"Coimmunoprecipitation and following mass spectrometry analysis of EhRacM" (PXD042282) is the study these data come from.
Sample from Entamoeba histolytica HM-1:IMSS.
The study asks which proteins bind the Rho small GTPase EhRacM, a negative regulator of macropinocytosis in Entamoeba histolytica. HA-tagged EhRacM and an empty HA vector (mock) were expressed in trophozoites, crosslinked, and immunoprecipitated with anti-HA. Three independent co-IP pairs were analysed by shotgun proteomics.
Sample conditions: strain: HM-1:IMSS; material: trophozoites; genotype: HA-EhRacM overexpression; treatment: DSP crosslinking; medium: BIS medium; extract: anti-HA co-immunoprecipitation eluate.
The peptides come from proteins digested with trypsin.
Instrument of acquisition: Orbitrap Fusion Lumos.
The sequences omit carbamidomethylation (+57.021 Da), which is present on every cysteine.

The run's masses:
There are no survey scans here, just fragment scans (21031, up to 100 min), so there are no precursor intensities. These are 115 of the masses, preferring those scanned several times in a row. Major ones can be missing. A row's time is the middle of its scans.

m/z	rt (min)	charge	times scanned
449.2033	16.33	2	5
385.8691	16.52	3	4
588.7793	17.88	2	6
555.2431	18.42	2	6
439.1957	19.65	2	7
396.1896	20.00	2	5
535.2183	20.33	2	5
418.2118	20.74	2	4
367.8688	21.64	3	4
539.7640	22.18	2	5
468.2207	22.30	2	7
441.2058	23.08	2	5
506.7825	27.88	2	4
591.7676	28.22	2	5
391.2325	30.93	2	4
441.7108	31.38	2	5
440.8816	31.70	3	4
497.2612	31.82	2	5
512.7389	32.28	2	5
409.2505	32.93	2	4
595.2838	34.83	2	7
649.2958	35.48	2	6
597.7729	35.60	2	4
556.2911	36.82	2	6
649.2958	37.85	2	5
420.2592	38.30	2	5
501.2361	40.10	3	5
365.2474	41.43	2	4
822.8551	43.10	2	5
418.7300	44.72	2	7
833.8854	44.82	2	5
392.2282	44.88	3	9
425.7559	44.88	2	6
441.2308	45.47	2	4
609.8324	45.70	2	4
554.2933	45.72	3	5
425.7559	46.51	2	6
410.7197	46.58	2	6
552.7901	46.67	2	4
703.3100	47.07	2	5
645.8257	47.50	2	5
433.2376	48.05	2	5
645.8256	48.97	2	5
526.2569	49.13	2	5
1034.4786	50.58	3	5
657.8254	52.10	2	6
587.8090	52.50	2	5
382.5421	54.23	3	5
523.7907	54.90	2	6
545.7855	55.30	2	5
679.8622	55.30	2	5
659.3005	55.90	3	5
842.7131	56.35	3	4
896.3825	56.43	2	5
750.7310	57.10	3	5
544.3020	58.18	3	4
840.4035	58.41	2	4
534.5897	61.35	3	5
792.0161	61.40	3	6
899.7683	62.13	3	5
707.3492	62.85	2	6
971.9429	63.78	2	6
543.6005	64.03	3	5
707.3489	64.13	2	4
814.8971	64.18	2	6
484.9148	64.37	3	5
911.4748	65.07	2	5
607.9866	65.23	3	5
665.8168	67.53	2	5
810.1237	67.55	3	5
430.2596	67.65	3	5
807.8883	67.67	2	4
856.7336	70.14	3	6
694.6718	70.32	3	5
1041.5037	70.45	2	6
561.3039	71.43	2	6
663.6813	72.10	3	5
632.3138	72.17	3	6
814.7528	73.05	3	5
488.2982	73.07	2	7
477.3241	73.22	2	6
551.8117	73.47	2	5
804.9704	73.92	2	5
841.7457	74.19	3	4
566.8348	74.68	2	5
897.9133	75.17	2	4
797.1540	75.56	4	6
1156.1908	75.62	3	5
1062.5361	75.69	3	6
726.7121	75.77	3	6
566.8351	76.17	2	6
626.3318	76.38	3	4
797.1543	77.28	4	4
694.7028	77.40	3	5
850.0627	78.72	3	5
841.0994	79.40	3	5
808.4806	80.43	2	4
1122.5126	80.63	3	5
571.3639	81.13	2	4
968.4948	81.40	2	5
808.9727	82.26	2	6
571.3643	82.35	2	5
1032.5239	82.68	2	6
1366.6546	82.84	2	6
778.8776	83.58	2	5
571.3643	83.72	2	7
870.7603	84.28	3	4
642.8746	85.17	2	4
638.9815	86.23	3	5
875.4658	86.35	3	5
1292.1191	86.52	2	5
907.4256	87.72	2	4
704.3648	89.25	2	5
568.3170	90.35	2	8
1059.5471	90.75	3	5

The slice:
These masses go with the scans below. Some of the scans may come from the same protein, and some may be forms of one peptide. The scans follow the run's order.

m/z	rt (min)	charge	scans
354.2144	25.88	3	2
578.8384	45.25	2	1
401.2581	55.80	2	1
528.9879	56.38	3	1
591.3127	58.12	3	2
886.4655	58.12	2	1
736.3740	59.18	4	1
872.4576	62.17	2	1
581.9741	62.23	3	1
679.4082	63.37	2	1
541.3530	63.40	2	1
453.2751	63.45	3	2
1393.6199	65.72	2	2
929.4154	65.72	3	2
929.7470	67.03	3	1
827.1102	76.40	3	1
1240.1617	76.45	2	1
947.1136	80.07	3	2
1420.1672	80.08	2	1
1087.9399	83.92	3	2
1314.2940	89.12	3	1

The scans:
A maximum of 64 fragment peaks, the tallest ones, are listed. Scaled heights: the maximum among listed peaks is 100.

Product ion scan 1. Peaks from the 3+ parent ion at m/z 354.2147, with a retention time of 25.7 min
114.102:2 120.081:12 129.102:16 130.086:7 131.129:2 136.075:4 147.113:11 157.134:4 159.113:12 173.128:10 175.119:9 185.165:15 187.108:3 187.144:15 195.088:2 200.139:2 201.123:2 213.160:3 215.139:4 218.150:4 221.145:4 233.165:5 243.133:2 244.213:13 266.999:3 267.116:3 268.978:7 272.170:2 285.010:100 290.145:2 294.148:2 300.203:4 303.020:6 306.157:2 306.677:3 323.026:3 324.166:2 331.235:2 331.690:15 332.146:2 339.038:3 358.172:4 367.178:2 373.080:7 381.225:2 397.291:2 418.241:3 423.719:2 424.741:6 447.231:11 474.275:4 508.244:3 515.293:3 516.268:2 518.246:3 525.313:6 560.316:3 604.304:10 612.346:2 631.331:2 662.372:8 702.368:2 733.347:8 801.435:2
Interpreted peaks: 129.10 [y1-H2O] | 130.09 [y1-NH3] | 147.11 [y1] | 185.17 [a2] | 200.14 [y2-H2O] | 201.12 [y2-NH3] | 213.16 [b2] | 218.15 [y2] | 306.16 [SVH-H2O internal] | 324.17 [SVH internal] | 331.24 [y3] | 331.69 [y6++] | 332.15 [HGH internal] | 381.23 [y7++] | 424.74 [y8++] | 474.28 [y9++] | 525.31 [y5] | 662.37 [y6]
Shortlist:
- LVSVHGHLAK | near certain, 99%
Protein: Acetyl-CoA synthetase, putative (EHI_178960, C4LUV9)

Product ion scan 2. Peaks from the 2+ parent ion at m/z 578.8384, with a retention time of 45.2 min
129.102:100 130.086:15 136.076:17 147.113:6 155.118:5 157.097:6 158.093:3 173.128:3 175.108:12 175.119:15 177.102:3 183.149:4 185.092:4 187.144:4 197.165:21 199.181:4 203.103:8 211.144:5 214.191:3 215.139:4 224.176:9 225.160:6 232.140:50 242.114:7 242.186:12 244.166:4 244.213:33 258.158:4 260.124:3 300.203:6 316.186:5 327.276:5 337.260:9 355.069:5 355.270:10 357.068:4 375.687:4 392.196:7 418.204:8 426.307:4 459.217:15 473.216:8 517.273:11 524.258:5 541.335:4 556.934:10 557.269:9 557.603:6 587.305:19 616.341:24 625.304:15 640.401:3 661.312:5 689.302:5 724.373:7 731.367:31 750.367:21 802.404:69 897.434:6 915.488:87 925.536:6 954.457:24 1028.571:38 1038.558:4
Interpreted peaks: 158.09 [y1-NH3] | 175.12 [y1] | 214.19 [a2] | 224.18 [b2-H2O] | 225.16 [b2-NH3] | 232.14 [y2] | 242.19 [b2] | 327.28 [a3] | 337.26 [b3-H2O] | 355.27 [b3] | 418.20 [y4] | 426.31 [b4] | 517.27 [y5] | 541.34 [b5] | 616.34 [y6] | 640.40 [b6] | 731.37 [y7] | 802.40 [y8] | 915.49 [y9] | 925.54 [b9] | 1028.57 [y10]
Shortlist:
- KLIADVVADGR | near certain, 99%
Protein: Acetyl-CoA synthetase, putative (EHI_178960, C4LUV9)

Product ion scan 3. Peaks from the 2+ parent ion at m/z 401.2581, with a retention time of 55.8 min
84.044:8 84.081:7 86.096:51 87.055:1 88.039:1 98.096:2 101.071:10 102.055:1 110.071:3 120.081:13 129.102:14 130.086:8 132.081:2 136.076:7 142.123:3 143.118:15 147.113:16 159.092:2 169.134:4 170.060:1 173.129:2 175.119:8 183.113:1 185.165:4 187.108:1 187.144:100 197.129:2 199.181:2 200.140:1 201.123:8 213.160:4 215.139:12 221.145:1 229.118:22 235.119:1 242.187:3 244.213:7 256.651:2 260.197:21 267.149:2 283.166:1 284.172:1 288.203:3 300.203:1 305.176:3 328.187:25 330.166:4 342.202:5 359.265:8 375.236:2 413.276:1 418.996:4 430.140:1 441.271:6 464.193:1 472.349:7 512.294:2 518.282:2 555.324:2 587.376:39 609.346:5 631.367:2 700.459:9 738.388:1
Interpreted peaks: 84.08 [immonium K-NH3] | 86.10 [immonium L/I] | 88.04 [immonium D] | 129.10 [y1-H2O] | 130.09 [y1-NH3] | 147.11 [y1] | 185.17 [IV-CO internal] | 187.14 [a2] | 197.13 [b2-H2O] | 201.12 [LD-CO internal] | 213.16 [IV internal] | 215.14 [b2] | 229.12 [LD internal] | 242.19 [y2-H2O] | 260.20 [y2] | 328.19 [DIV internal] | 330.17 [b3] | 342.20 [LDI internal] | 359.27 [y3] | 441.27 [LDIV internal] | 472.35 [y4] | 587.38 [y5] | 700.46 [y6]
Shortlist:
- TLDIVIK | near certain, 99%
Protein: Acetyl-CoA synthetase, putative (EHI_178960, C4LUV9)

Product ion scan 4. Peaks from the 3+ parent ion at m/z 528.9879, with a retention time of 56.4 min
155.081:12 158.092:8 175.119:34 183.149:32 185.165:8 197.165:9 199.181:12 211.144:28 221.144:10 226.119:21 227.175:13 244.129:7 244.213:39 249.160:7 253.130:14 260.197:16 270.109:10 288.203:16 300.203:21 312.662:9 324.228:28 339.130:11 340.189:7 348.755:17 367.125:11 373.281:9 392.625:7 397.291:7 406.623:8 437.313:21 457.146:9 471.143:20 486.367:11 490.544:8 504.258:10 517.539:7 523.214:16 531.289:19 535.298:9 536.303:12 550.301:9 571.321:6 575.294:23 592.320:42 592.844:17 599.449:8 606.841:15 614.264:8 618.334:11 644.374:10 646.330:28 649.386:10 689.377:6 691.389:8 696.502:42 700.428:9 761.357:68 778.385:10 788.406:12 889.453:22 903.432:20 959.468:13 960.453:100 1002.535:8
Interpreted peaks: 260.20 [y2] | 324.23 [PII internal] | 348.76 [y6++] | 373.28 [y3] | 437.31 [PIIL internal] | 486.37 [y4] | 504.26 [b4] | 550.30 [b10++] | 575.29 [b5] | 599.45 [y5] | 606.84 [b11++] | 618.33 [a6] | 646.33 [b6] | 696.50 [y6] | 761.36 [b7] | 889.45 [b8]
Shortlist:
- AREFAADKPIILLK | near certain, 99%
Protein: Acetyl-CoA synthetase, putative (EHI_178960, C4LUV9)

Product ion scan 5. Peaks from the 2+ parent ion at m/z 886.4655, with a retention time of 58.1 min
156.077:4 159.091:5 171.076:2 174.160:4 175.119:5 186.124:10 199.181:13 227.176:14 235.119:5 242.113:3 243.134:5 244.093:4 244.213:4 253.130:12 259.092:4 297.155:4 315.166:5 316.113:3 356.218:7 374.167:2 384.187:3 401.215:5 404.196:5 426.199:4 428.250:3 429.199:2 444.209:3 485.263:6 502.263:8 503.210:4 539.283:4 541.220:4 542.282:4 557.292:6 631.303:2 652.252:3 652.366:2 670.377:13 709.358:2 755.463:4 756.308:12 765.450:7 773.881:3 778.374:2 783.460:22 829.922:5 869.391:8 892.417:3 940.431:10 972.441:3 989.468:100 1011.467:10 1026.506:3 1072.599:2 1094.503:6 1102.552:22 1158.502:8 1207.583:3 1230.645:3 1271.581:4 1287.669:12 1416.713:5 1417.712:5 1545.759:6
Interpreted peaks: 175.12 [y1] | 186.12 [GK internal] | 199.18 [a2] | 227.18 [b2] | 243.13 [LE internal] | 259.09 [EE internal] | 297.16 [EGK-H2O internal] | 315.17 [EGK internal] | 316.11 [EEG internal] | 356.22 [b3] | 384.19 [y3-NH3] | 401.22 [y3] | 428.25 [EGKI internal] | 429.20 [LEEG internal] | 444.21 [EEGK internal] | 485.26 [b4] | 502.26 [y4] | 542.28 [b5] | 631.30 [y5] | 652.37 [b6-H2O] | 670.38 [b6] | 755.46 [a7] | 765.45 [b7-H2O] | 778.37 [y6] | 783.46 [b7] | 829.92 [y14++] | 892.42 [y7] | 972.44 [y8-NH3] | 989.47 [y8] | 1102.55 [y9] | 1230.65 [y10] | 1287.67 [y11] | 1416.71 [y12] | 1417.71 [y12 isotope] | 1545.76 [y13]
Shortlist:
- ILEEGKIPNFETPER | near certain, 99%
Protein: Acetyl-CoA synthetase, putative (EHI_178960, C4LUV9)

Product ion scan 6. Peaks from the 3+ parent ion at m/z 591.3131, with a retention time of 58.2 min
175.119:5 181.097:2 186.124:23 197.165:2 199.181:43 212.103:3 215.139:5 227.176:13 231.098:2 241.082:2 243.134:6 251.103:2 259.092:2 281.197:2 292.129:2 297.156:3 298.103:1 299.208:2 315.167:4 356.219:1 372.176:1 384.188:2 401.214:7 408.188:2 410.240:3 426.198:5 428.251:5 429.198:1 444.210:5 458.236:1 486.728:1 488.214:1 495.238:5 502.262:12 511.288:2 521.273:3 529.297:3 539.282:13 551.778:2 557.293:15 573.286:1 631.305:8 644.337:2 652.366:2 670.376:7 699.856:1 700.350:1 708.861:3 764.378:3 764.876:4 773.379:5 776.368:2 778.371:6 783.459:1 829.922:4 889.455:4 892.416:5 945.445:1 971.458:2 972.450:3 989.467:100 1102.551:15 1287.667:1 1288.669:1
The same neutral mass as scan 5, in a different charge state and at about the same time. Shared peaks include scan 5's y4, y5, y6, y7, y8, y9, y11 and y14++.
Interpreted peaks: 175.12 [y1] | 186.12 [GK internal] | 199.18 [a2] | 212.10 [PN internal] | 215.14 [LE-CO internal] | 227.18 [b2] | 231.10 [ET internal] | 241.08 [EE-H2O internal] | 243.13 [LE internal] | 259.09 [EE internal] | 297.16 [EGK-H2O internal] | 299.21 [GKI internal] | 315.17 [EGK internal] | 356.22 [b3] | 372.18 [LEE internal] | 384.19 [y3-NH3] | 401.21 [y3] | 428.25 [EGKI internal] | 429.20 [LEEG internal] | 444.21 [EEGK internal] | 486.73 [y8-NH3++] | 488.21 [PNFE internal] | 495.24 [y8++] | 502.26 [y4] | 551.78 [y9++] | 631.31 [y5] | 644.34 [y11++] | 652.37 [b6-H2O] | 670.38 [b6] | 699.86 [y12-H2O++] | 700.35 [y12-NH3++] | 708.86 [y12++] | 764.38 [y13-H2O++] | 764.88 [y13-H2O++ isotope] | 773.38 [y13++] | 778.37 [y6] | 783.46 [b7] | 829.92 [y14++] | 892.42 [y7] | 971.46 [y8-H2O] | 972.45 [y8-NH3] | 989.47 [y8] | 1102.55 [y9] | 1287.67 [y11] | 1288.67 [y11 isotope]
Shortlist:
- ILEEGKIPNFETPER | near certain, 99%
Protein: Acetyl-CoA synthetase, putative (EHI_178960, C4LUV9)

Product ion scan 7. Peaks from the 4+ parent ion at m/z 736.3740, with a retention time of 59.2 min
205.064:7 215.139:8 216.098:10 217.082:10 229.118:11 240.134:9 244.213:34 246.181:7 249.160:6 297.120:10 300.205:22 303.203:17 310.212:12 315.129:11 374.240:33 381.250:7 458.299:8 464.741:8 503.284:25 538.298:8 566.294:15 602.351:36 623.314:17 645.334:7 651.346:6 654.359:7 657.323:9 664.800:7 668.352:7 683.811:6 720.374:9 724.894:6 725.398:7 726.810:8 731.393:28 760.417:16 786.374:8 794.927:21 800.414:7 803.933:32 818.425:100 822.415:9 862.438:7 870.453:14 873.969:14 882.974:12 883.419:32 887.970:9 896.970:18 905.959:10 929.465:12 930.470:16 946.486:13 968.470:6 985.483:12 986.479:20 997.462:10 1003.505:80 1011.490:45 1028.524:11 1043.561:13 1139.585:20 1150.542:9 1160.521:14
Interpreted peaks: 205.06 [M(ox)G internal] | 216.10 [QS internal] | 217.08 [SE internal] | 229.12 [VE internal] | 246.18 [y2] | 303.20 [y3] | 310.21 [PVL internal] | 374.24 [y4] | 381.25 [PVLA internal] | 464.74 [y9-H2O++] | 503.28 [y5] | 538.30 [a5] | 566.29 [b5] | 602.35 [y6] | 623.31 [b6] | 654.36 [PVLASW internal] | 668.35 [b12++] | 720.37 [b7] | 724.89 [b13++] | 725.40 [b13++ isotope] | 731.39 [y7] | 760.42 [b14++] | 794.93 [b15-H2O++] | 800.41 [y8-H2O] | 803.93 [b15++] | 818.43 [y8] | 887.97 [b16-H2O++] | 896.97 [b16++] | 929.47 [y9-NH3] | 946.49 [y9] | 986.48 [y10-NH3] | 1003.51 [y10] | 1011.49 [b9] | 1139.59 [b10] | 1150.54 [y11]
Shortlist:
- SLVEHGPYQKPVLASWM(ox)GQSEVEAGVK | near certain, 99%
Protein: Acetyl-CoA synthetase, putative (EHI_178960, C4LUV9)

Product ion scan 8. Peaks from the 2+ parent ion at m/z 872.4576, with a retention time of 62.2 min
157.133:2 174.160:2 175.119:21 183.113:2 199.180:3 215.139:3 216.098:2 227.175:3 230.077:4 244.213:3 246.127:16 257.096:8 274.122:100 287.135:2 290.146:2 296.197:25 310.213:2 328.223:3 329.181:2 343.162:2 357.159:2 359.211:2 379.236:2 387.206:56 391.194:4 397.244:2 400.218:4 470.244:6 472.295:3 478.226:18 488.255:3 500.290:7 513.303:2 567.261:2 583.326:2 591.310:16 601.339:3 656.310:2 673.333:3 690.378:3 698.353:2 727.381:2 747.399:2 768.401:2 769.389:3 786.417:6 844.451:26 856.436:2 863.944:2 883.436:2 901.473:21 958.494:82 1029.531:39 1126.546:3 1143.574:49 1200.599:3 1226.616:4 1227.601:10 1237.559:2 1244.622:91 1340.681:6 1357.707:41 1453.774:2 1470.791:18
Interpreted peaks: 175.12 [y1] | 199.18 [II-CO internal] | 215.14 [IT internal] | 216.10 [TN internal] | 227.18 [II internal] | 246.13 [a2] | 274.12 [b2] | 287.14 [TNA internal] | 290.15 [y2] | 310.21 [IIT-H2O internal] | 328.22 [IIT internal] | 329.18 [ITN internal] | 359.21 [a3] | 387.21 [b3] | 391.19 [y3] | 400.22 [ITNA internal] | 472.30 [a4] | 478.23 [y4] | 488.26 [CIIT internal] | 500.29 [b4] | 583.33 [b5-H2O] | 591.31 [y5] | 601.34 [b5] | 690.38 [y6] | 698.35 [b6-NH3] | 727.38 [y15-NH3++] | 747.40 [y7] | 768.40 [b7-H2O] | 769.39 [b7-NH3] | 786.42 [b7] | 844.45 [y8] | 863.94 [prec-NH3++] | 883.44 [b9-NH3] | 901.47 [y9] | 958.49 [y10] | 1029.53 [y11] | 1126.55 [y12-NH3] | 1143.57 [y12] | 1226.62 [y13-H2O] | 1227.60 [y13-NH3] | 1244.62 [y13] | 1340.68 [y14-NH3] | 1357.71 [y14] | 1453.77 [y15-NH3] | 1470.79 [y15]
Shortlist:
- LCIITNAGGPGVISTDR | near certain, 99%
Protein: Acetyl-CoA synthetase, putative (EHI_178960, C4LUV9)

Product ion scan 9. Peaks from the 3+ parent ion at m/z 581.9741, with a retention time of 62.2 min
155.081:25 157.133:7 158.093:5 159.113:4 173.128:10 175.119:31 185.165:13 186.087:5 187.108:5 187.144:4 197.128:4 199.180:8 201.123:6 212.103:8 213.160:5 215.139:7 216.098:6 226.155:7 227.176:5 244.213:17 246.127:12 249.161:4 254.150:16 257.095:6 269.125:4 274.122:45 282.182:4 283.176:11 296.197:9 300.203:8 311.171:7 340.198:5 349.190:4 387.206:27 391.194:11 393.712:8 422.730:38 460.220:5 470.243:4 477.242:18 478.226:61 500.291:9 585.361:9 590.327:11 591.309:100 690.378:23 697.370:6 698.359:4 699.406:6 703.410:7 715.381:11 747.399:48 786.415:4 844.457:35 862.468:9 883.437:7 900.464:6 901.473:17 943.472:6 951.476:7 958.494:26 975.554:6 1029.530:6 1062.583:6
Same neutral mass as scan 8, in a different charge state and at about the same time. The peaks in common include scan 8's y4, y5, y6, y7, y8, y9, y10 and y11.
Interpreted peaks: 155.08 [GP internal] | 158.09 [y1-NH3] | 173.13 [IS-CO internal] | 175.12 [y1] | 185.17 [VI-CO internal] | 186.09 [NA internal] | 187.14 [IT-CO internal] | 197.13 [IT-H2O internal] | 199.18 [II-CO internal] | 201.12 [IS internal] | 212.10 [GGP internal] | 213.16 [VI internal] | 215.14 [IT internal] | 216.10 [TN internal] | 227.18 [II internal] | 246.13 [a2] | 254.15 [PGV internal] | 269.13 [GGPG internal] | 274.12 [b2] | 311.17 [GPGV internal] | 387.21 [b3] | 391.19 [y3] | 422.73 [y8++] | 460.22 [y4-H2O] | 478.23 [y4] | 500.29 [b4] | 591.31 [y5] | 690.38 [y6] | 697.37 [b6-H2O] | 698.36 [b6-NH3] | 715.38 [b6] | 747.40 [y7] | 786.42 [b7] | 844.46 [y8] | 883.44 [b9-NH3] | 900.46 [b9] | 901.47 [y9] | 958.49 [y10] | 1029.53 [y11]
Shortlist:
- LCIITNAGGPGVISTDR | near certain, 99%
Protein: Acetyl-CoA synthetase, putative (EHI_178960, C4LUV9)
Probable co-eluting peptide: VSLYNPVELK, 2+, precursor 581.33. Ions: 187.11 [b2] | 585.36 [y5] | 699.41 [y6] | 862.47 [y7] | 975.55 [y8] | 1062.58 [y9]

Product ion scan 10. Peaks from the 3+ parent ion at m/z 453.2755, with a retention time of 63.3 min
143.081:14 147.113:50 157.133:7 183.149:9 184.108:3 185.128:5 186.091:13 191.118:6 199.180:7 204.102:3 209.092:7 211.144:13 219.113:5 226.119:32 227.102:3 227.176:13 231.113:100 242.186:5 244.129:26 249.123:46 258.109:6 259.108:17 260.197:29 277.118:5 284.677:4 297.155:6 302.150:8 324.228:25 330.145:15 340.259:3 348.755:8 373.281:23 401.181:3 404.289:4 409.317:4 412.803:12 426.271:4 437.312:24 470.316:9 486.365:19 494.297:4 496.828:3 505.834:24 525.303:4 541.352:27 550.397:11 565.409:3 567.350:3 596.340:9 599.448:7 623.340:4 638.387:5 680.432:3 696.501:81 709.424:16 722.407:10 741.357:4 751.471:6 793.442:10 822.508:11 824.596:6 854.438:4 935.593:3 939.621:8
Relative to scan 4, the neutral mass is about 227.14 Da lighter. Recurring here: scan 4's y2, y3, y4, y5, y6 and y6++. Moved by the same mass: that scan's b4 to 277.12 (b2 here).
Interpreted peaks: 143.08 [AA internal] | 147.11 [y1] | 183.15 [PI-CO internal] | 191.12 [FA-CO internal] | 199.18 [II-CO internal] | 211.14 [PI internal] | 219.11 [FA internal] | 227.18 [II internal] | 242.19 [y2-H2O] | 244.13 [DK internal] | 249.12 [a2] | 258.11 [AAD internal] | 259.11 [b2-H2O] | 260.20 [y2] | 277.12 [b2] | 324.23 [PII internal] | 330.15 [b3-H2O] | 340.26 [IIL internal] | 348.76 [y6++] | 373.28 [y3] | 401.18 [b4-H2O] | 404.29 [y7-NH3++] | 412.80 [y7++] | 437.31 [PIIL internal] | 470.32 [y8++] | 486.37 [y4] | 496.83 [y9-H2O++] | 505.83 [y9++] | 541.35 [y10++] | 550.40 [PIILL internal] | 599.45 [y5] | 696.50 [y6] | 741.36 [b7-H2O] | 824.60 [y7] | 854.44 [b8-H2O] | 939.62 [y8]
Shortlist:
- EFAADKPIILLK | near certain, 99%
Protein: Acetyl-CoA synthetase, putative (EHI_178960, C4LUV9)
Probable co-eluting peptide: IAVESFLK, 2+, precursor 453.77. Ions: 185.13 [b2] | 494.30 [y4] | 623.34 [y5] | 722.41 [y6] | 793.44 [y7]

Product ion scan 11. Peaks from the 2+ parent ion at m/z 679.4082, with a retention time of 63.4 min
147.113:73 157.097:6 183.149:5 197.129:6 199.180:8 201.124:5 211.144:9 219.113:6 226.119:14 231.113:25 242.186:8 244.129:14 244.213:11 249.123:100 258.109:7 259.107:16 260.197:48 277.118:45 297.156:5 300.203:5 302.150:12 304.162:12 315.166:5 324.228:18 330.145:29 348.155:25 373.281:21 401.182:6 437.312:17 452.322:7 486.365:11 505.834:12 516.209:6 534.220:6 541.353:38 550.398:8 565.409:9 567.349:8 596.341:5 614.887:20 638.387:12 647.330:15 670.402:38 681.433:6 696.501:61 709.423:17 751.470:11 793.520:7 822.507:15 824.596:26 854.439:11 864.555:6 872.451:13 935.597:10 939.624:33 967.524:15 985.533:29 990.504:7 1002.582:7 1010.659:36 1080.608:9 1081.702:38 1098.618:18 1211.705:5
The same neutral mass as scan 10, in a different charge state and at about the same time. Shared peaks include scan 10's y2, y3, y4, y6, y7, y8, y9++ and y10++.
Interpreted peaks: 147.11 [y1] | 183.15 [PI-CO internal] | 211.14 [PI internal] | 219.11 [FA internal] | 242.19 [y2-H2O] | 244.13 [DK internal] | 249.12 [a2] | 258.11 [AAD internal] | 259.11 [b2-H2O] | 260.20 [y2] | 277.12 [b2] | 315.17 [ADK internal] | 324.23 [PII internal] | 330.15 [b3-H2O] | 348.16 [b3] | 373.28 [y3] | 401.18 [b4-H2O] | 437.31 [PIIL internal] | 452.32 [KPII internal] | 486.37 [y4] | 505.83 [y9++] | 516.21 [b5-H2O] | 534.22 [b5] | 541.35 [y10++] | 550.40 [PIILL internal] | 614.89 [y11++] | 670.40 [prec-H2O++] | 696.50 [y6] | 824.60 [y7] | 854.44 [b8-H2O] | 872.45 [b8] | 939.62 [y8] | 967.52 [b9-H2O] | 985.53 [b9] | 1010.66 [y9] | 1080.61 [b10-H2O] | 1081.70 [y10] | 1098.62 [b10] | 1211.71 [b11]
Shortlist:
- EFAADKPIILLK | near certain, 99%
Protein: Acetyl-CoA synthetase, putative (EHI_178960, C4LUV9)

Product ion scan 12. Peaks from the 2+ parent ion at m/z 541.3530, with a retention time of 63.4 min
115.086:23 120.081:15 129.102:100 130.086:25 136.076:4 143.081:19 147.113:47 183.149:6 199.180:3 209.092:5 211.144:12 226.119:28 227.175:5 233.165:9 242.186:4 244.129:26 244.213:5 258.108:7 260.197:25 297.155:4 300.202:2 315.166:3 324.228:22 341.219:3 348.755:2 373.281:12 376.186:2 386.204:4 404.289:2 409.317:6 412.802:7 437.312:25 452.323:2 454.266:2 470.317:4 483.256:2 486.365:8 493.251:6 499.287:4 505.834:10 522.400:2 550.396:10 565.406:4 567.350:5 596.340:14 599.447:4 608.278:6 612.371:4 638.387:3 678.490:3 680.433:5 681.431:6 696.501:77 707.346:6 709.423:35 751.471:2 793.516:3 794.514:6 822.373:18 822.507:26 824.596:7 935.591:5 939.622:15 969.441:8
Relative to scan 11, the neutral mass is about 276.11 Da lighter. Recurring here: that scan's y1, y2, y3, y4, y6, y7, y8 and y9++. Shifted by that mass: scan 11's b5 to 258.11 (b3 here), b8 to 596.34 (b6 here), b9 to 709.42 (b7 here), b10 to 822.51 (b8 here), b11 to 935.59 (b9 here).
Interpreted peaks: 115.09 [a2] | 129.10 [y1-H2O] | 130.09 [y1-NH3] | 143.08 [b2] | 147.11 [y1] | 183.15 [PI-CO internal] | 199.18 [II-CO internal] | 211.14 [PI internal] | 227.18 [II internal] | 242.19 [y2-H2O] | 244.13 [DK internal] | 258.11 [b3] | 260.20 [y2] | 315.17 [ADK internal] | 324.23 [PII internal] | 348.76 [y6++] | 373.28 [y3] | 386.20 [b4] | 404.29 [y7-NH3++] | 412.80 [y7++] | 437.31 [PIIL internal] | 452.32 [KPII internal] | 454.27 [DKPI internal] | 470.32 [y8++] | 483.26 [b5] | 486.37 [y4] | 505.83 [y9++] | 550.40 [PIILL internal] | 596.34 [b6] | 599.45 [y5] | 681.43 [a7] | 696.50 [y6] | 709.42 [b7] | 794.51 [a8] | 822.51 [b8] | 824.60 [y7] | 935.59 [b9] | 939.62 [y8]
Shortlist:
- AADKPIILLK | near certain, 99%
Protein: Acetyl-CoA synthetase, putative (EHI_178960, C4LUV9)

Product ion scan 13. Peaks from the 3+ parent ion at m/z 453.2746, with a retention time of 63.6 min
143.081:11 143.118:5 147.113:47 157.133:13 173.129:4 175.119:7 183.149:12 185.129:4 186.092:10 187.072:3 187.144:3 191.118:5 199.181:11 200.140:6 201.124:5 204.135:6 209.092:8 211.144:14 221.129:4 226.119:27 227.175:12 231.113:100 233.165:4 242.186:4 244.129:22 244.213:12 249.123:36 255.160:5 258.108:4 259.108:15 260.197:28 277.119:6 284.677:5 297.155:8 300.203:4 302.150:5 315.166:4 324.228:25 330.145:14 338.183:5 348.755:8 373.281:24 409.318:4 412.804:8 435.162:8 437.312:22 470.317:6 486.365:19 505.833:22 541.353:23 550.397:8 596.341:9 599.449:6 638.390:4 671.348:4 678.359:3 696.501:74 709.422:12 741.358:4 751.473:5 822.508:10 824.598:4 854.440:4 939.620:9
Same neutral mass as scan 11, in a different charge state and at about the same time. The peaks in common include that scan's y2, y3, y4, y6, y7, y8, y9++ and y10++.
Interpreted peaks: 143.08 [AA internal] | 147.11 [y1] | 183.15 [PI-CO internal] | 187.07 [AD internal] | 187.14 [y3++] | 199.18 [II-CO internal] | 211.14 [PI internal] | 227.18 [II internal] | 242.19 [y2-H2O] | 244.13 [DK internal] | 249.12 [a2] | 258.11 [AAD internal] | 259.11 [b2-H2O] | 260.20 [y2] | 277.12 [b2] | 315.17 [ADK internal] | 324.23 [PII internal] | 330.15 [b3-H2O] | 348.76 [y6++] | 373.28 [y3] | 412.80 [y7++] | 437.31 [PIIL internal] | 470.32 [y8++] | 486.37 [y4] | 505.83 [y9++] | 541.35 [y10++] | 550.40 [PIILL internal] | 599.45 [y5] | 696.50 [y6] | 741.36 [b7-H2O] | 824.60 [y7] | 854.44 [b8-H2O] | 939.62 [y8]
Shortlist:
- EFAADKPIILLK | near certain, 99%
Protein: Acetyl-CoA synthetase, putative (EHI_178960, C4LUV9)

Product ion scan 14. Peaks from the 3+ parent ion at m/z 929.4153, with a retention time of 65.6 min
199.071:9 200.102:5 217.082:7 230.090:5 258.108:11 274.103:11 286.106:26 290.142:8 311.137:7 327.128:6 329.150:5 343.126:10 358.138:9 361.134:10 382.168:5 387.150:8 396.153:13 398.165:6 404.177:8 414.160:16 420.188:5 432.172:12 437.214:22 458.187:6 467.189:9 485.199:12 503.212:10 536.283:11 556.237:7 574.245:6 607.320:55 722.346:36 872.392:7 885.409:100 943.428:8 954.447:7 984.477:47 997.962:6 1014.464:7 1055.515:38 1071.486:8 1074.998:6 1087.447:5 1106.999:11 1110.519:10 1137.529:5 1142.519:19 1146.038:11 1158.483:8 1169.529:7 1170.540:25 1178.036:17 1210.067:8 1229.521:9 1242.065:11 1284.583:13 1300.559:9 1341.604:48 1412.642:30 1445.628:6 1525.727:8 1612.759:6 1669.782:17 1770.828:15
Interpreted peaks: 199.07 [SE-H2O internal] | 200.10 [GAA internal] | 217.08 [SE internal] | 258.11 [EGA internal] | 274.10 [SEG internal] | 286.11 [b3-H2O] | 290.14 [y2] | 343.13 [b4-H2O] | 358.14 [AGND internal] | 361.13 [b4] | 404.18 [a5] | 414.16 [b5-H2O] | 420.19 [y3-NH3] | 432.17 [b5] | 437.21 [y3] | 485.20 [b6-H2O] | 503.21 [b6] | 536.28 [y4] | 556.24 [b7-H2O] | 574.25 [b7] | 607.32 [y5] | 722.35 [y6] | 885.41 [y7] | 954.45 [y18++] | 984.48 [y8] | 997.96 [y19++] | 1055.52 [y9] | 1071.49 [y20++] | 1075.00 [y21-CH4SO++] | 1107.00 [y21++] | 1110.52 [y22-CH4SO++] | 1142.52 [y22++] | 1146.04 [y23-CH4SO++] | 1169.53 [y23-NH3++] | 1170.54 [y10] | 1178.04 [y23++] | 1210.07 [y25-CH4SO++] | 1242.07 [y25++] | 1284.58 [y11] | 1341.60 [y12] | 1412.64 [y13] | 1445.63 [b16] | 1525.73 [y14] | 1612.76 [y15] | 1669.78 [y16] | 1770.83 [y17]
Shortlist:
- SSEGAAAAM(ox)SHTGSLAGNDAVYDAVFDR | near certain, 98%
Protein: Acetyl-CoA synthetase, putative (EHI_178960, C4LUV9)

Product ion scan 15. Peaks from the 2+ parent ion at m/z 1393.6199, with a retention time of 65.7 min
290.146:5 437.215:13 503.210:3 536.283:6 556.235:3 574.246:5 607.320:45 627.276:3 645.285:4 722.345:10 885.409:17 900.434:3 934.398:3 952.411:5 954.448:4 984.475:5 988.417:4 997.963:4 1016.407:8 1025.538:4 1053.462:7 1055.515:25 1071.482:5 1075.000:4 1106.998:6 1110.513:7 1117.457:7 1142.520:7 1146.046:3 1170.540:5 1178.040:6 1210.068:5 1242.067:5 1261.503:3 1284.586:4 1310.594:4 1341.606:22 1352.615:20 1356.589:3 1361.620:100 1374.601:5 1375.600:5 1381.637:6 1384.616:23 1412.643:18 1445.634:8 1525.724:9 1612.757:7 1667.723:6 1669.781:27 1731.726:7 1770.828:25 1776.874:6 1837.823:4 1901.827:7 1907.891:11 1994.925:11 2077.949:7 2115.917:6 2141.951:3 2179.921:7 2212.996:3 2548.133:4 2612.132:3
Same neutral mass as scan 14, in a different charge state and at about the same time. Shared peaks include scan 14's y17, y18++, y19++, y20++, y21++, y22++, y23++ and y25++.
Interpreted peaks: 290.15 [y2] | 437.22 [y3] | 503.21 [b6] | 536.28 [y4] | 556.24 [b7-H2O] | 574.25 [b7] | 607.32 [y5] | 627.28 [b8-H2O] | 645.29 [b8] | 722.35 [y6] | 885.41 [y7] | 952.41 [b11-CH4SO] | 954.45 [y18++] | 984.48 [y8] | 988.42 [a11] | 997.96 [y19++] | 1016.41 [b11] | 1053.46 [b12-CH4SO] | 1055.52 [y9] | 1071.48 [y20++] | 1075.00 [y21-CH4SO++] | 1107.00 [y21++] | 1110.51 [y22-CH4SO++] | 1117.46 [b12] | 1142.52 [y22++] | 1146.05 [y23-CH4SO++] | 1170.54 [y10] | 1178.04 [y23++] | 1210.07 [y25-CH4SO++] | 1242.07 [y25++] | 1261.50 [b14] | 1284.59 [y11] | 1310.59 [b15-CH4SO] | 1341.61 [y12] | 1356.59 [b15-H2O] | 1361.62 [prec-CH4SO++] | 1374.60 [b15] | 1375.60 [b15 isotope] | 1381.64 [b16-CH4SO] | 1384.62 [prec-H2O++] | 1412.64 [y13] | 1445.63 [b16] | 1525.72 [y14] | 1612.76 [y15] | 1667.72 [b19-CH4SO] | 1669.78 [y16] | 1731.73 [b19] | 1770.83 [y17] | 1837.82 [b21-CH4SO] | 1901.83 [b21] | 1907.89 [y18] | 1994.93 [y19] | 2077.95 [y20-CH4SO] | 2115.92 [b23-CH4SO] | 2141.95 [y20] | 2179.92 [b23] | 2213.00 [y21] | 2548.13 [b27-CH4SO] | 2612.13 [b27]
Shortlist:
- SSEGAAAAM(ox)SHTGSLAGNDAVYDAVFDR | near certain, 99%
Protein: Acetyl-CoA synthetase, putative (EHI_178960, C4LUV9)

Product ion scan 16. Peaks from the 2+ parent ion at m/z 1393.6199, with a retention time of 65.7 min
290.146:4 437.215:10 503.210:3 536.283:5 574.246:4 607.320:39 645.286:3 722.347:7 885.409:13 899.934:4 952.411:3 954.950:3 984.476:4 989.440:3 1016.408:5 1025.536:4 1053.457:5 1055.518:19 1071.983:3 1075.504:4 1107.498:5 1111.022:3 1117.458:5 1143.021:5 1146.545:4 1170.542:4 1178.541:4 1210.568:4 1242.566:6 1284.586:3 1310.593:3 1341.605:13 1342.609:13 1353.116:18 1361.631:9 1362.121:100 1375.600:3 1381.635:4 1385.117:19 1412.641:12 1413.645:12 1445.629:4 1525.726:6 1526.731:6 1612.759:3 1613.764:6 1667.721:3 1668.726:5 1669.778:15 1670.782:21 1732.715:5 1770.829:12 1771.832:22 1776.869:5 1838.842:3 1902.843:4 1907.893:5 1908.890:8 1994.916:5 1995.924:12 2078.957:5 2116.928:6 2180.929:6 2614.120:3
The same precursor as scan 15 and at about the same time. Shared peaks include that scan's y12, y13, y14, y15, y16, y17, y18 and y19.
Interpreted peaks: 290.15 [y2] | 437.22 [y3] | 503.21 [b6] | 536.28 [y4] | 574.25 [b7] | 607.32 [y5] | 645.29 [b8] | 722.35 [y6] | 885.41 [y7] | 952.41 [b11-CH4SO] | 984.48 [y8] | 1016.41 [b11] | 1053.46 [b12-CH4SO] | 1055.52 [y9] | 1117.46 [b12] | 1170.54 [y10] | 1284.59 [y11] | 1310.59 [b15-CH4SO] | 1341.61 [y12] | 1342.61 [y12 isotope] | 1381.64 [b16-CH4SO] | 1385.12 [prec-NH3++] | 1412.64 [y13] | 1413.65 [y13 isotope] | 1445.63 [b16] | 1525.73 [y14] | 1526.73 [y14 isotope] | 1612.76 [y15] | 1667.72 [b19-CH4SO] | 1668.73 [b19-CH4SO isotope] | 1669.78 [y16] | 1670.78 [y16 isotope] | 1770.83 [y17] | 1771.83 [y17 isotope] | 1907.89 [y18] | 1908.89 [y18 isotope] | 1994.92 [y19] | 1995.92 [y19 isotope]
Shortlist:
- SSEGAAAAM(ox)SHTGSLAGNDAVYDAVFDR | near certain, 99%
Protein: Acetyl-CoA synthetase, putative (EHI_178960, C4LUV9)

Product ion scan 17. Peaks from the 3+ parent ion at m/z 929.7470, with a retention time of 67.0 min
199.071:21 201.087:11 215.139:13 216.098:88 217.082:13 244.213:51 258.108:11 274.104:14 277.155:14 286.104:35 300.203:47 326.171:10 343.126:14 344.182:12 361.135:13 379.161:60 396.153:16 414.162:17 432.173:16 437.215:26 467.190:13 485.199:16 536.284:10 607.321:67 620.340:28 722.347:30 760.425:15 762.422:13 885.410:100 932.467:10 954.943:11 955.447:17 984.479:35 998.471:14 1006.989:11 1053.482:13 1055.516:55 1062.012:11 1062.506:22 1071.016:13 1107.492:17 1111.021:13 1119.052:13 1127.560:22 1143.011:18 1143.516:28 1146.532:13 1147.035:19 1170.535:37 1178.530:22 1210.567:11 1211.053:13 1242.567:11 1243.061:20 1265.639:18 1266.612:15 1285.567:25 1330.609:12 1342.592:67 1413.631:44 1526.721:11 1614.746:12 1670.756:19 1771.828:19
Against scan 15, the neutral mass is about 0.99 Da heavier. Shared peaks include that scan's y3, y4, y5, y6, y7, y8, y9 and y10. Moved by the same mass: scan 15's y11 to 1285.57, y12 to 1342.59, y13 to 1413.63, y14 to 1526.72, y16 to 1670.76.
Interpreted peaks: 199.07 [SE-H2O internal] | 217.08 [SE internal] | 258.11 [EGA internal] | 274.10 [SEG internal] | 286.10 [b3-H2O] | 343.13 [b4-H2O] | 361.14 [b4] | 414.16 [b5-H2O] | 432.17 [b5] | 437.22 [y3] | 485.20 [b6-H2O] | 536.28 [y4] | 607.32 [y5] | 722.35 [y6] | 885.41 [y7] | 954.94 [y18++] | 955.45 [y18++ isotope] | 984.48 [y8] | 1055.52 [y9] | 1107.49 [y21++] | 1143.01 [y22++] | 1143.52 [y22++ isotope] | 1146.53 [y23-CH4SO++] | 1147.04 [y23-CH4SO++ isotope] | 1170.54 [y10] | 1178.53 [y23++] | 1210.57 [y25-CH4SO++] | 1242.57 [y25++] | 1243.06 [y25++ isotope] | 1285.57 [y11] | 1342.59 [y12] | 1413.63 [y13] | 1526.72 [y14] | 1670.76 [y16] | 1771.83 [y17]
Shortlist:
- SSEGAAAAM(ox)SHTGSLAGN(deam)DAVYDAVFDR | near certain, 98%
Protein: Acetyl-CoA synthetase, putative (EHI_178960, C4LUV9)

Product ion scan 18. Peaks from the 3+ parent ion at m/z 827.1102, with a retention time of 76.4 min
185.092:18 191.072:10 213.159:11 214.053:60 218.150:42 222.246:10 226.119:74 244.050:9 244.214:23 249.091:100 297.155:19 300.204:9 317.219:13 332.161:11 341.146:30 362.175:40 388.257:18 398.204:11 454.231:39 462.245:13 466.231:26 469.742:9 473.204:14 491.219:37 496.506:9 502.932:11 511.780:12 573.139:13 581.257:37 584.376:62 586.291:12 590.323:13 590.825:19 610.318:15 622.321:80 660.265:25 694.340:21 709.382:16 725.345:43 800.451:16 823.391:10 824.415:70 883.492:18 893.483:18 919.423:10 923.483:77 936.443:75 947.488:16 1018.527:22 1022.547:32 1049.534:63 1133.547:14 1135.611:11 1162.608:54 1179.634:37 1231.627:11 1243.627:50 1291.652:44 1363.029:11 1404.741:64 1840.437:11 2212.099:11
Interpreted peaks: 185.09 [a2] | 218.15 [y2] | 297.16 [PQA internal] | 317.22 [y3] | 341.15 [b3] | 388.26 [y4] | 398.20 [TPQA internal] | 454.23 [b4] | 584.38 [y6] | 590.32 [y12-CH4SO++] | 590.83 [y12-CH4SO++ isotope] | 610.32 [PQIDGV internal] | 622.32 [y12++] | 660.27 [PQAM(ox)TD internal] | 725.35 [b7] | 800.45 [y8] | 824.42 [b8] | 883.49 [y9-CH4SO] | 923.48 [b9] | 947.49 [y9] | 1018.53 [y10] | 1022.55 [b10] | 1179.63 [y12-CH4SO] | 1243.63 [y12]
Shortlist:
- DPQIDGVVVVLTPQAM(ox)TDPVAVAK | near certain, 99%
Protein: Acetyl-CoA synthetase, putative (EHI_178960, C4LUV9)

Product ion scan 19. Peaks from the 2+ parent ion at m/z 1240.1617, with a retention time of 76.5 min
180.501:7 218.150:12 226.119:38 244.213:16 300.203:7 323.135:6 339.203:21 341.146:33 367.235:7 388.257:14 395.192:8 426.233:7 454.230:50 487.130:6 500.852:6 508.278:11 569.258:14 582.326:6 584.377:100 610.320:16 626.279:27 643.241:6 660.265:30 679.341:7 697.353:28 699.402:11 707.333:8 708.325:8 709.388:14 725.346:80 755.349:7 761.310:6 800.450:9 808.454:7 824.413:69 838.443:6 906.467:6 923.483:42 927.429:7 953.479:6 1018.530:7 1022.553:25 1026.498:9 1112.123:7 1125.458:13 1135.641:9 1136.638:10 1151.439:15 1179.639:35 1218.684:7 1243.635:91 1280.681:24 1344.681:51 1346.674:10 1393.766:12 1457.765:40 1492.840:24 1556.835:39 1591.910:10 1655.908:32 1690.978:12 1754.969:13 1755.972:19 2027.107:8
The same neutral mass as scan 18, in a different charge state and at about the same time. The peaks in common include scan 18's b9, b10, y2, y4, y6, y8, y10 and y12.
Interpreted peaks: 218.15 [y2] | 226.12 [PQ internal] | 323.14 [b3-H2O] | 339.20 [PQI internal] | 341.15 [b3] | 367.24 [PVAV internal] | 388.26 [y4] | 426.23 [a4] | 454.23 [b4] | 569.26 [b5] | 584.38 [y6] | 610.32 [PQIDGV internal] | 626.28 [b6] | 660.27 [PQAM(ox)TD internal] | 697.35 [a7] | 699.40 [y7] | 707.33 [b7-H2O] | 708.33 [b7-NH3] | 725.35 [b7] | 800.45 [y8] | 824.41 [b8] | 923.48 [b9] | 1018.53 [y10] | 1022.55 [b10] | 1135.64 [b11] | 1136.64 [b11 isotope] | 1179.64 [y12-CH4SO] | 1218.68 [b12-H2O] | 1243.64 [y12] | 1280.68 [y13-CH4SO] | 1344.68 [y13] | 1393.77 [y14-CH4SO] | 1457.77 [y14] | 1492.84 [y15-CH4SO] | 1556.84 [y15] | 1591.91 [y16-CH4SO] | 1655.91 [y16] | 1690.98 [y17-CH4SO] | 1754.97 [y17] | 1755.97 [y17 isotope]
Shortlist:
- DPQIDGVVVVLTPQAM(ox)TDPVAVAK | near certain, 99%
Protein: Acetyl-CoA synthetase, putative (EHI_178960, C4LUV9)

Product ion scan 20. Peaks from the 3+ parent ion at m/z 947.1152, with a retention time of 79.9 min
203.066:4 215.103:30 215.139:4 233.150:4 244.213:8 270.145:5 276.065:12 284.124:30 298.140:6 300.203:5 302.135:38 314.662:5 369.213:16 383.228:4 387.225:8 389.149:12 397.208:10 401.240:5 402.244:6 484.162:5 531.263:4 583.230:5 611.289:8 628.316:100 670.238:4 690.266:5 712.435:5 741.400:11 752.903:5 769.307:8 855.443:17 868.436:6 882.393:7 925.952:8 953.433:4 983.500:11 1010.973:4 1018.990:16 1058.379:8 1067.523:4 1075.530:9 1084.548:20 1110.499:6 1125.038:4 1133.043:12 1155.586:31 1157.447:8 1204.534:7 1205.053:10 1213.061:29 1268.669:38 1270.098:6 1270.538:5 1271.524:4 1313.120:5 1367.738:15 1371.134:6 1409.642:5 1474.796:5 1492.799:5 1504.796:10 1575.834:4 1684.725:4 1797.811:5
Interpreted peaks: 203.07 [DS internal] | 215.10 [b2] | 276.07 [CD internal] | 284.12 [b3-H2O] | 302.14 [b3] | 314.66 [y5++] | 389.15 [ICD internal] | 397.21 [b4-H2O] | 484.16 [DCAH internal] | 531.26 [y4] | 611.29 [y5-NH3] | 628.32 [y5] | 741.40 [y6] | 752.90 [y13++] | 855.44 [y7] | 868.44 [y15++] | 925.95 [y16++] | 983.50 [y8] | 1018.99 [y17++] | 1067.52 [y9-NH3] | 1075.53 [y18++] | 1084.55 [y9] | 1133.04 [y19++] | 1155.59 [y10] | 1213.06 [y20++] | 1268.67 [y11] | 1313.12 [y22++] | 1367.74 [y12] | 1504.80 [y13] | 1575.83 [y14]
Shortlist:
- VDSICDLWDCAHVLATQNIPQNNR | near certain, 99%
Protein: Acetyl-CoA synthetase, putative (EHI_178960, C4LUV9)

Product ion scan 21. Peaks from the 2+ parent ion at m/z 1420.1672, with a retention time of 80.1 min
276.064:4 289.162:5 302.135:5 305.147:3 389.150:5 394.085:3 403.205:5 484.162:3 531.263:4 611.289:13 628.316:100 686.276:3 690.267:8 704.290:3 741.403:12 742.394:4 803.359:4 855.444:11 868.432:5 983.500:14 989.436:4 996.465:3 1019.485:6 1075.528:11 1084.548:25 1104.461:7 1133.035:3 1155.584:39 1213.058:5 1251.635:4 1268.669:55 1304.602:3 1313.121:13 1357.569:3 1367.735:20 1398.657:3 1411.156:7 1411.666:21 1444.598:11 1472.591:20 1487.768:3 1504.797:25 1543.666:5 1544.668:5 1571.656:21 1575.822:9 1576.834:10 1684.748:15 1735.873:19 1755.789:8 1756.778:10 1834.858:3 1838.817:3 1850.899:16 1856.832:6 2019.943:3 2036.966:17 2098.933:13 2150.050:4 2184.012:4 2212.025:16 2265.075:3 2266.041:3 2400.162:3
Same neutral mass as scan 20, at another charge and at about the same time. Shared peaks include that scan's y12, y13, y14, y15++, y18++, y19++, y20++ and y22++.
Interpreted peaks: 276.06 [CD internal] | 289.16 [y2] | 302.14 [b3] | 389.15 [ICD internal] | 403.21 [y3] | 484.16 [DCAH internal] | 531.26 [y4] | 611.29 [y5-NH3] | 628.32 [y5] | 690.27 [b6] | 741.40 [y6] | 803.36 [b7] | 855.44 [y7] | 868.43 [y15++] | 983.50 [y8] | 989.44 [b8] | 1075.53 [y18++] | 1084.55 [y9] | 1104.46 [b9] | 1133.04 [y19++] | 1155.58 [y10] | 1213.06 [y20++] | 1251.64 [y11-NH3] | 1268.67 [y11] | 1304.60 [y22-NH3++] | 1313.12 [y22++] | 1367.74 [y12] | 1411.16 [prec-H2O++] | 1411.67 [prec-NH3++] | 1444.60 [a12] | 1472.59 [b12] | 1487.77 [y13-NH3] | 1504.80 [y13] | 1543.67 [a13] | 1544.67 [a13 isotope] | 1571.66 [b13] | 1575.82 [y14] | 1576.83 [y14 isotope] | 1684.75 [b14] | 1735.87 [y15] | 1755.79 [b15] | 1838.82 [b16-H2O] | 1850.90 [y16] | 1856.83 [b16] | 2019.94 [y17-NH3] | 2036.97 [y17] | 2098.93 [b18] | 2150.05 [y18] | 2184.01 [a19] | 2212.03 [b19] | 2265.08 [y19]
Shortlist:
- VDSICDLWDCAHVLATQNIPQNNR | near certain, 99%
Protein: Acetyl-CoA synthetase, putative (EHI_178960, C4LUV9)

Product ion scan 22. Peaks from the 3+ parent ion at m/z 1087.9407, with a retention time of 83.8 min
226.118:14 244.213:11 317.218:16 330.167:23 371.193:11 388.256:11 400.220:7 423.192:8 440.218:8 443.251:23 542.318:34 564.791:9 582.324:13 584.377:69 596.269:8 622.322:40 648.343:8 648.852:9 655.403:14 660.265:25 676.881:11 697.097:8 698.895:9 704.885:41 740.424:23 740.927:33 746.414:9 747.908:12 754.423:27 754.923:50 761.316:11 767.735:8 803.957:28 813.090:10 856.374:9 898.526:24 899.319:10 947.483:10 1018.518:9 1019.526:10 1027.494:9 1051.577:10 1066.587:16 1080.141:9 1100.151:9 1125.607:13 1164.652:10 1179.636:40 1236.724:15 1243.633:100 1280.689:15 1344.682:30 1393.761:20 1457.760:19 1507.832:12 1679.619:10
Compared with scan 19, this peptide measures about 782.49 Da heavier. Recurring here: that scan's y4, y6, y10, y12, y13 and y14. Shifted by that mass: scan 19's b4 to 1236.72 (b11 here), b7 to 1507.83 (b14 here).
Interpreted peaks: 226.12 [PQ internal] | 317.22 [y3] | 330.17 [b3] | 371.19 [DGVV internal] | 388.26 [y4] | 443.25 [b4] | 542.32 [b5] | 564.79 [y11-H2O++] | 584.38 [y6] | 622.32 [y12++] | 655.40 [b6] | 660.27 [PQAM(ox)TD internal] | 704.89 [b13++] | 754.42 [b14++] | 754.92 [b14++ isotope] | 803.96 [b15++] | 898.53 [b8] | 947.48 [y9] | 1018.52 [y10] | 1019.53 [y10 isotope] | 1125.61 [y22-NH3++] | 1179.64 [y12-CH4SO] | 1236.72 [b11] | 1243.63 [y12] | 1280.69 [y13-CH4SO] | 1344.68 [y13] | 1393.76 [y14-CH4SO] | 1457.76 [y14] | 1507.83 [b14]
Shortlist:
- TLDIVIKDPQIDGVVVVLTPQAM(ox)TDPVAVAK | near certain, 99%
Protein: Acetyl-CoA synthetase, putative (EHI_178960, C4LUV9)

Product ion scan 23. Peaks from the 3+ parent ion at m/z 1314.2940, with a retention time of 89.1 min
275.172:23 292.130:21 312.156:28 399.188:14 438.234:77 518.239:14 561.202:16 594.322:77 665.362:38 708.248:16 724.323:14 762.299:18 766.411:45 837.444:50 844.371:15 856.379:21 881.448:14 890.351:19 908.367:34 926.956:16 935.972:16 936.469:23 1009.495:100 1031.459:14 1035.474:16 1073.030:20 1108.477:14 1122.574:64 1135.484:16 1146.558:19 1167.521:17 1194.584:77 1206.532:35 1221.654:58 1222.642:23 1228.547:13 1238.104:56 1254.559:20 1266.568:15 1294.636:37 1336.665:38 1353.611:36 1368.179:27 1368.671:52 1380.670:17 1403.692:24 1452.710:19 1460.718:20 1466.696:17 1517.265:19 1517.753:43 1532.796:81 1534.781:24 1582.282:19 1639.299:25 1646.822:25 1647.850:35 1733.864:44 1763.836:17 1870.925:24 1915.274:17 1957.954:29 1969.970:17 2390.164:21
Interpreted peaks: 275.17 [y2] | 292.13 [YQ internal] | 312.16 [b3-H2O] | 399.19 [b4-H2O] | 438.23 [y3] | 518.24 [b5] | 594.32 [y5] | 665.36 [y6] | 762.30 [b7-NH3] | 766.41 [y7] | 837.44 [y8] | 844.37 [b8-CH4SO] | 890.35 [b8-H2O] | 908.37 [b8] | 926.96 [y18-H2O++] | 935.97 [y18++] | 936.47 [y18++ isotope] | 1009.50 [y10] | 1122.57 [y11] | 1135.48 [b10] | 1194.58 [y22++] | 1206.53 [b11] | 1221.65 [y12] | 1238.10 [y23++] | 1294.64 [y24++] | 1336.67 [y13] | 1353.61 [b12] | 1368.18 [y25++] | 1368.67 [y25++ isotope] | 1403.69 [y26++] | 1460.72 [y27++] | 1466.70 [b13] | 1517.27 [y28++] | 1532.80 [y15] | 1646.82 [y16] | 1733.86 [y17] | 1870.93 [y18] | 1957.95 [y19]
Shortlist:
- LSESTM(ox)NELNAFLSPFWSHSNPVDVLGDATAGVYQK | near certain, 99%
Protein: Acetyl-CoA synthetase, putative (EHI_178960, C4LUV9)

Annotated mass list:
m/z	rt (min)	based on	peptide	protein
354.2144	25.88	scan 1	LVSVHGHLAK	Acetyl-CoA synthetase, putative (C4LUV9)
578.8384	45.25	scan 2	KLIADVVADGR	Acetyl-CoA synthetase, putative (C4LUV9)
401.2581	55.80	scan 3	TLDIVIK	Acetyl-CoA synthetase, putative (C4LUV9)
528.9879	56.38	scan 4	AREFAADKPIILLK	Acetyl-CoA synthetase, putative (C4LUV9)
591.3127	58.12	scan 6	ILEEGKIPNFETPER	Acetyl-CoA synthetase, putative (C4LUV9)
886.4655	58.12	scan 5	ILEEGKIPNFETPER	Acetyl-CoA synthetase, putative (C4LUV9)
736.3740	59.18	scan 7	SLVEHGPYQKPVLASWM(ox)GQSEVEAGVK	Acetyl-CoA synthetase, putative (C4LUV9)
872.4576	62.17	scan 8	LCIITNAGGPGVISTDR	Acetyl-CoA synthetase, putative (C4LUV9)
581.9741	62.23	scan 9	LCIITNAGGPGVISTDR	Acetyl-CoA synthetase, putative (C4LUV9)
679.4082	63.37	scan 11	EFAADKPIILLK	Acetyl-CoA synthetase, putative (C4LUV9)
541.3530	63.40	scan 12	AADKPIILLK	Acetyl-CoA synthetase, putative (C4LUV9)
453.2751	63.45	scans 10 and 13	EFAADKPIILLK	Acetyl-CoA synthetase, putative (C4LUV9)
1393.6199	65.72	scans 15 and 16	SSEGAAAAM(ox)SHTGSLAGNDAVYDAVFDR	Acetyl-CoA synthetase, putative (C4LUV9)
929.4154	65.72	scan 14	SSEGAAAAM(ox)SHTGSLAGNDAVYDAVFDR	Acetyl-CoA synthetase, putative (C4LUV9)
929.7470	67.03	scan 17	SSEGAAAAM(ox)SHTGSLAGN(deam)DAVYDAVFDR	Acetyl-CoA synthetase, putative (C4LUV9)
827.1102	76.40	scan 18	DPQIDGVVVVLTPQAM(ox)TDPVAVAK	Acetyl-CoA synthetase, putative (C4LUV9)
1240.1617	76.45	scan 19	DPQIDGVVVVLTPQAM(ox)TDPVAVAK	Acetyl-CoA synthetase, putative (C4LUV9)
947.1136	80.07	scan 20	VDSICDLWDCAHVLATQNIPQNNR	Acetyl-CoA synthetase, putative (C4LUV9)
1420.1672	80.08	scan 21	VDSICDLWDCAHVLATQNIPQNNR	Acetyl-CoA synthetase, putative (C4LUV9)
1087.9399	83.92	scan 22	TLDIVIKDPQIDGVVVVLTPQAM(ox)TDPVAVAK	Acetyl-CoA synthetase, putative (C4LUV9)
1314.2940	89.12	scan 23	LSESTM(ox)NELNAFLSPFWSHSNPVDVLGDATAGVYQK	Acetyl-CoA synthetase, putative (C4LUV9)

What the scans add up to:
- Scans 1, 2, 3, 4, 5, 6, 7, 8, 9, 10, 11, 12, 13, 14, 15, 16, 17, 18, 19, 20, 21, 22 and 23: 14 peptides of Acetyl-CoA synthetase, putative (EHI_178960, C4LUV9). These scans cover residues 225-238, 242-269, 275-434 and 470-480 of its 713 residues.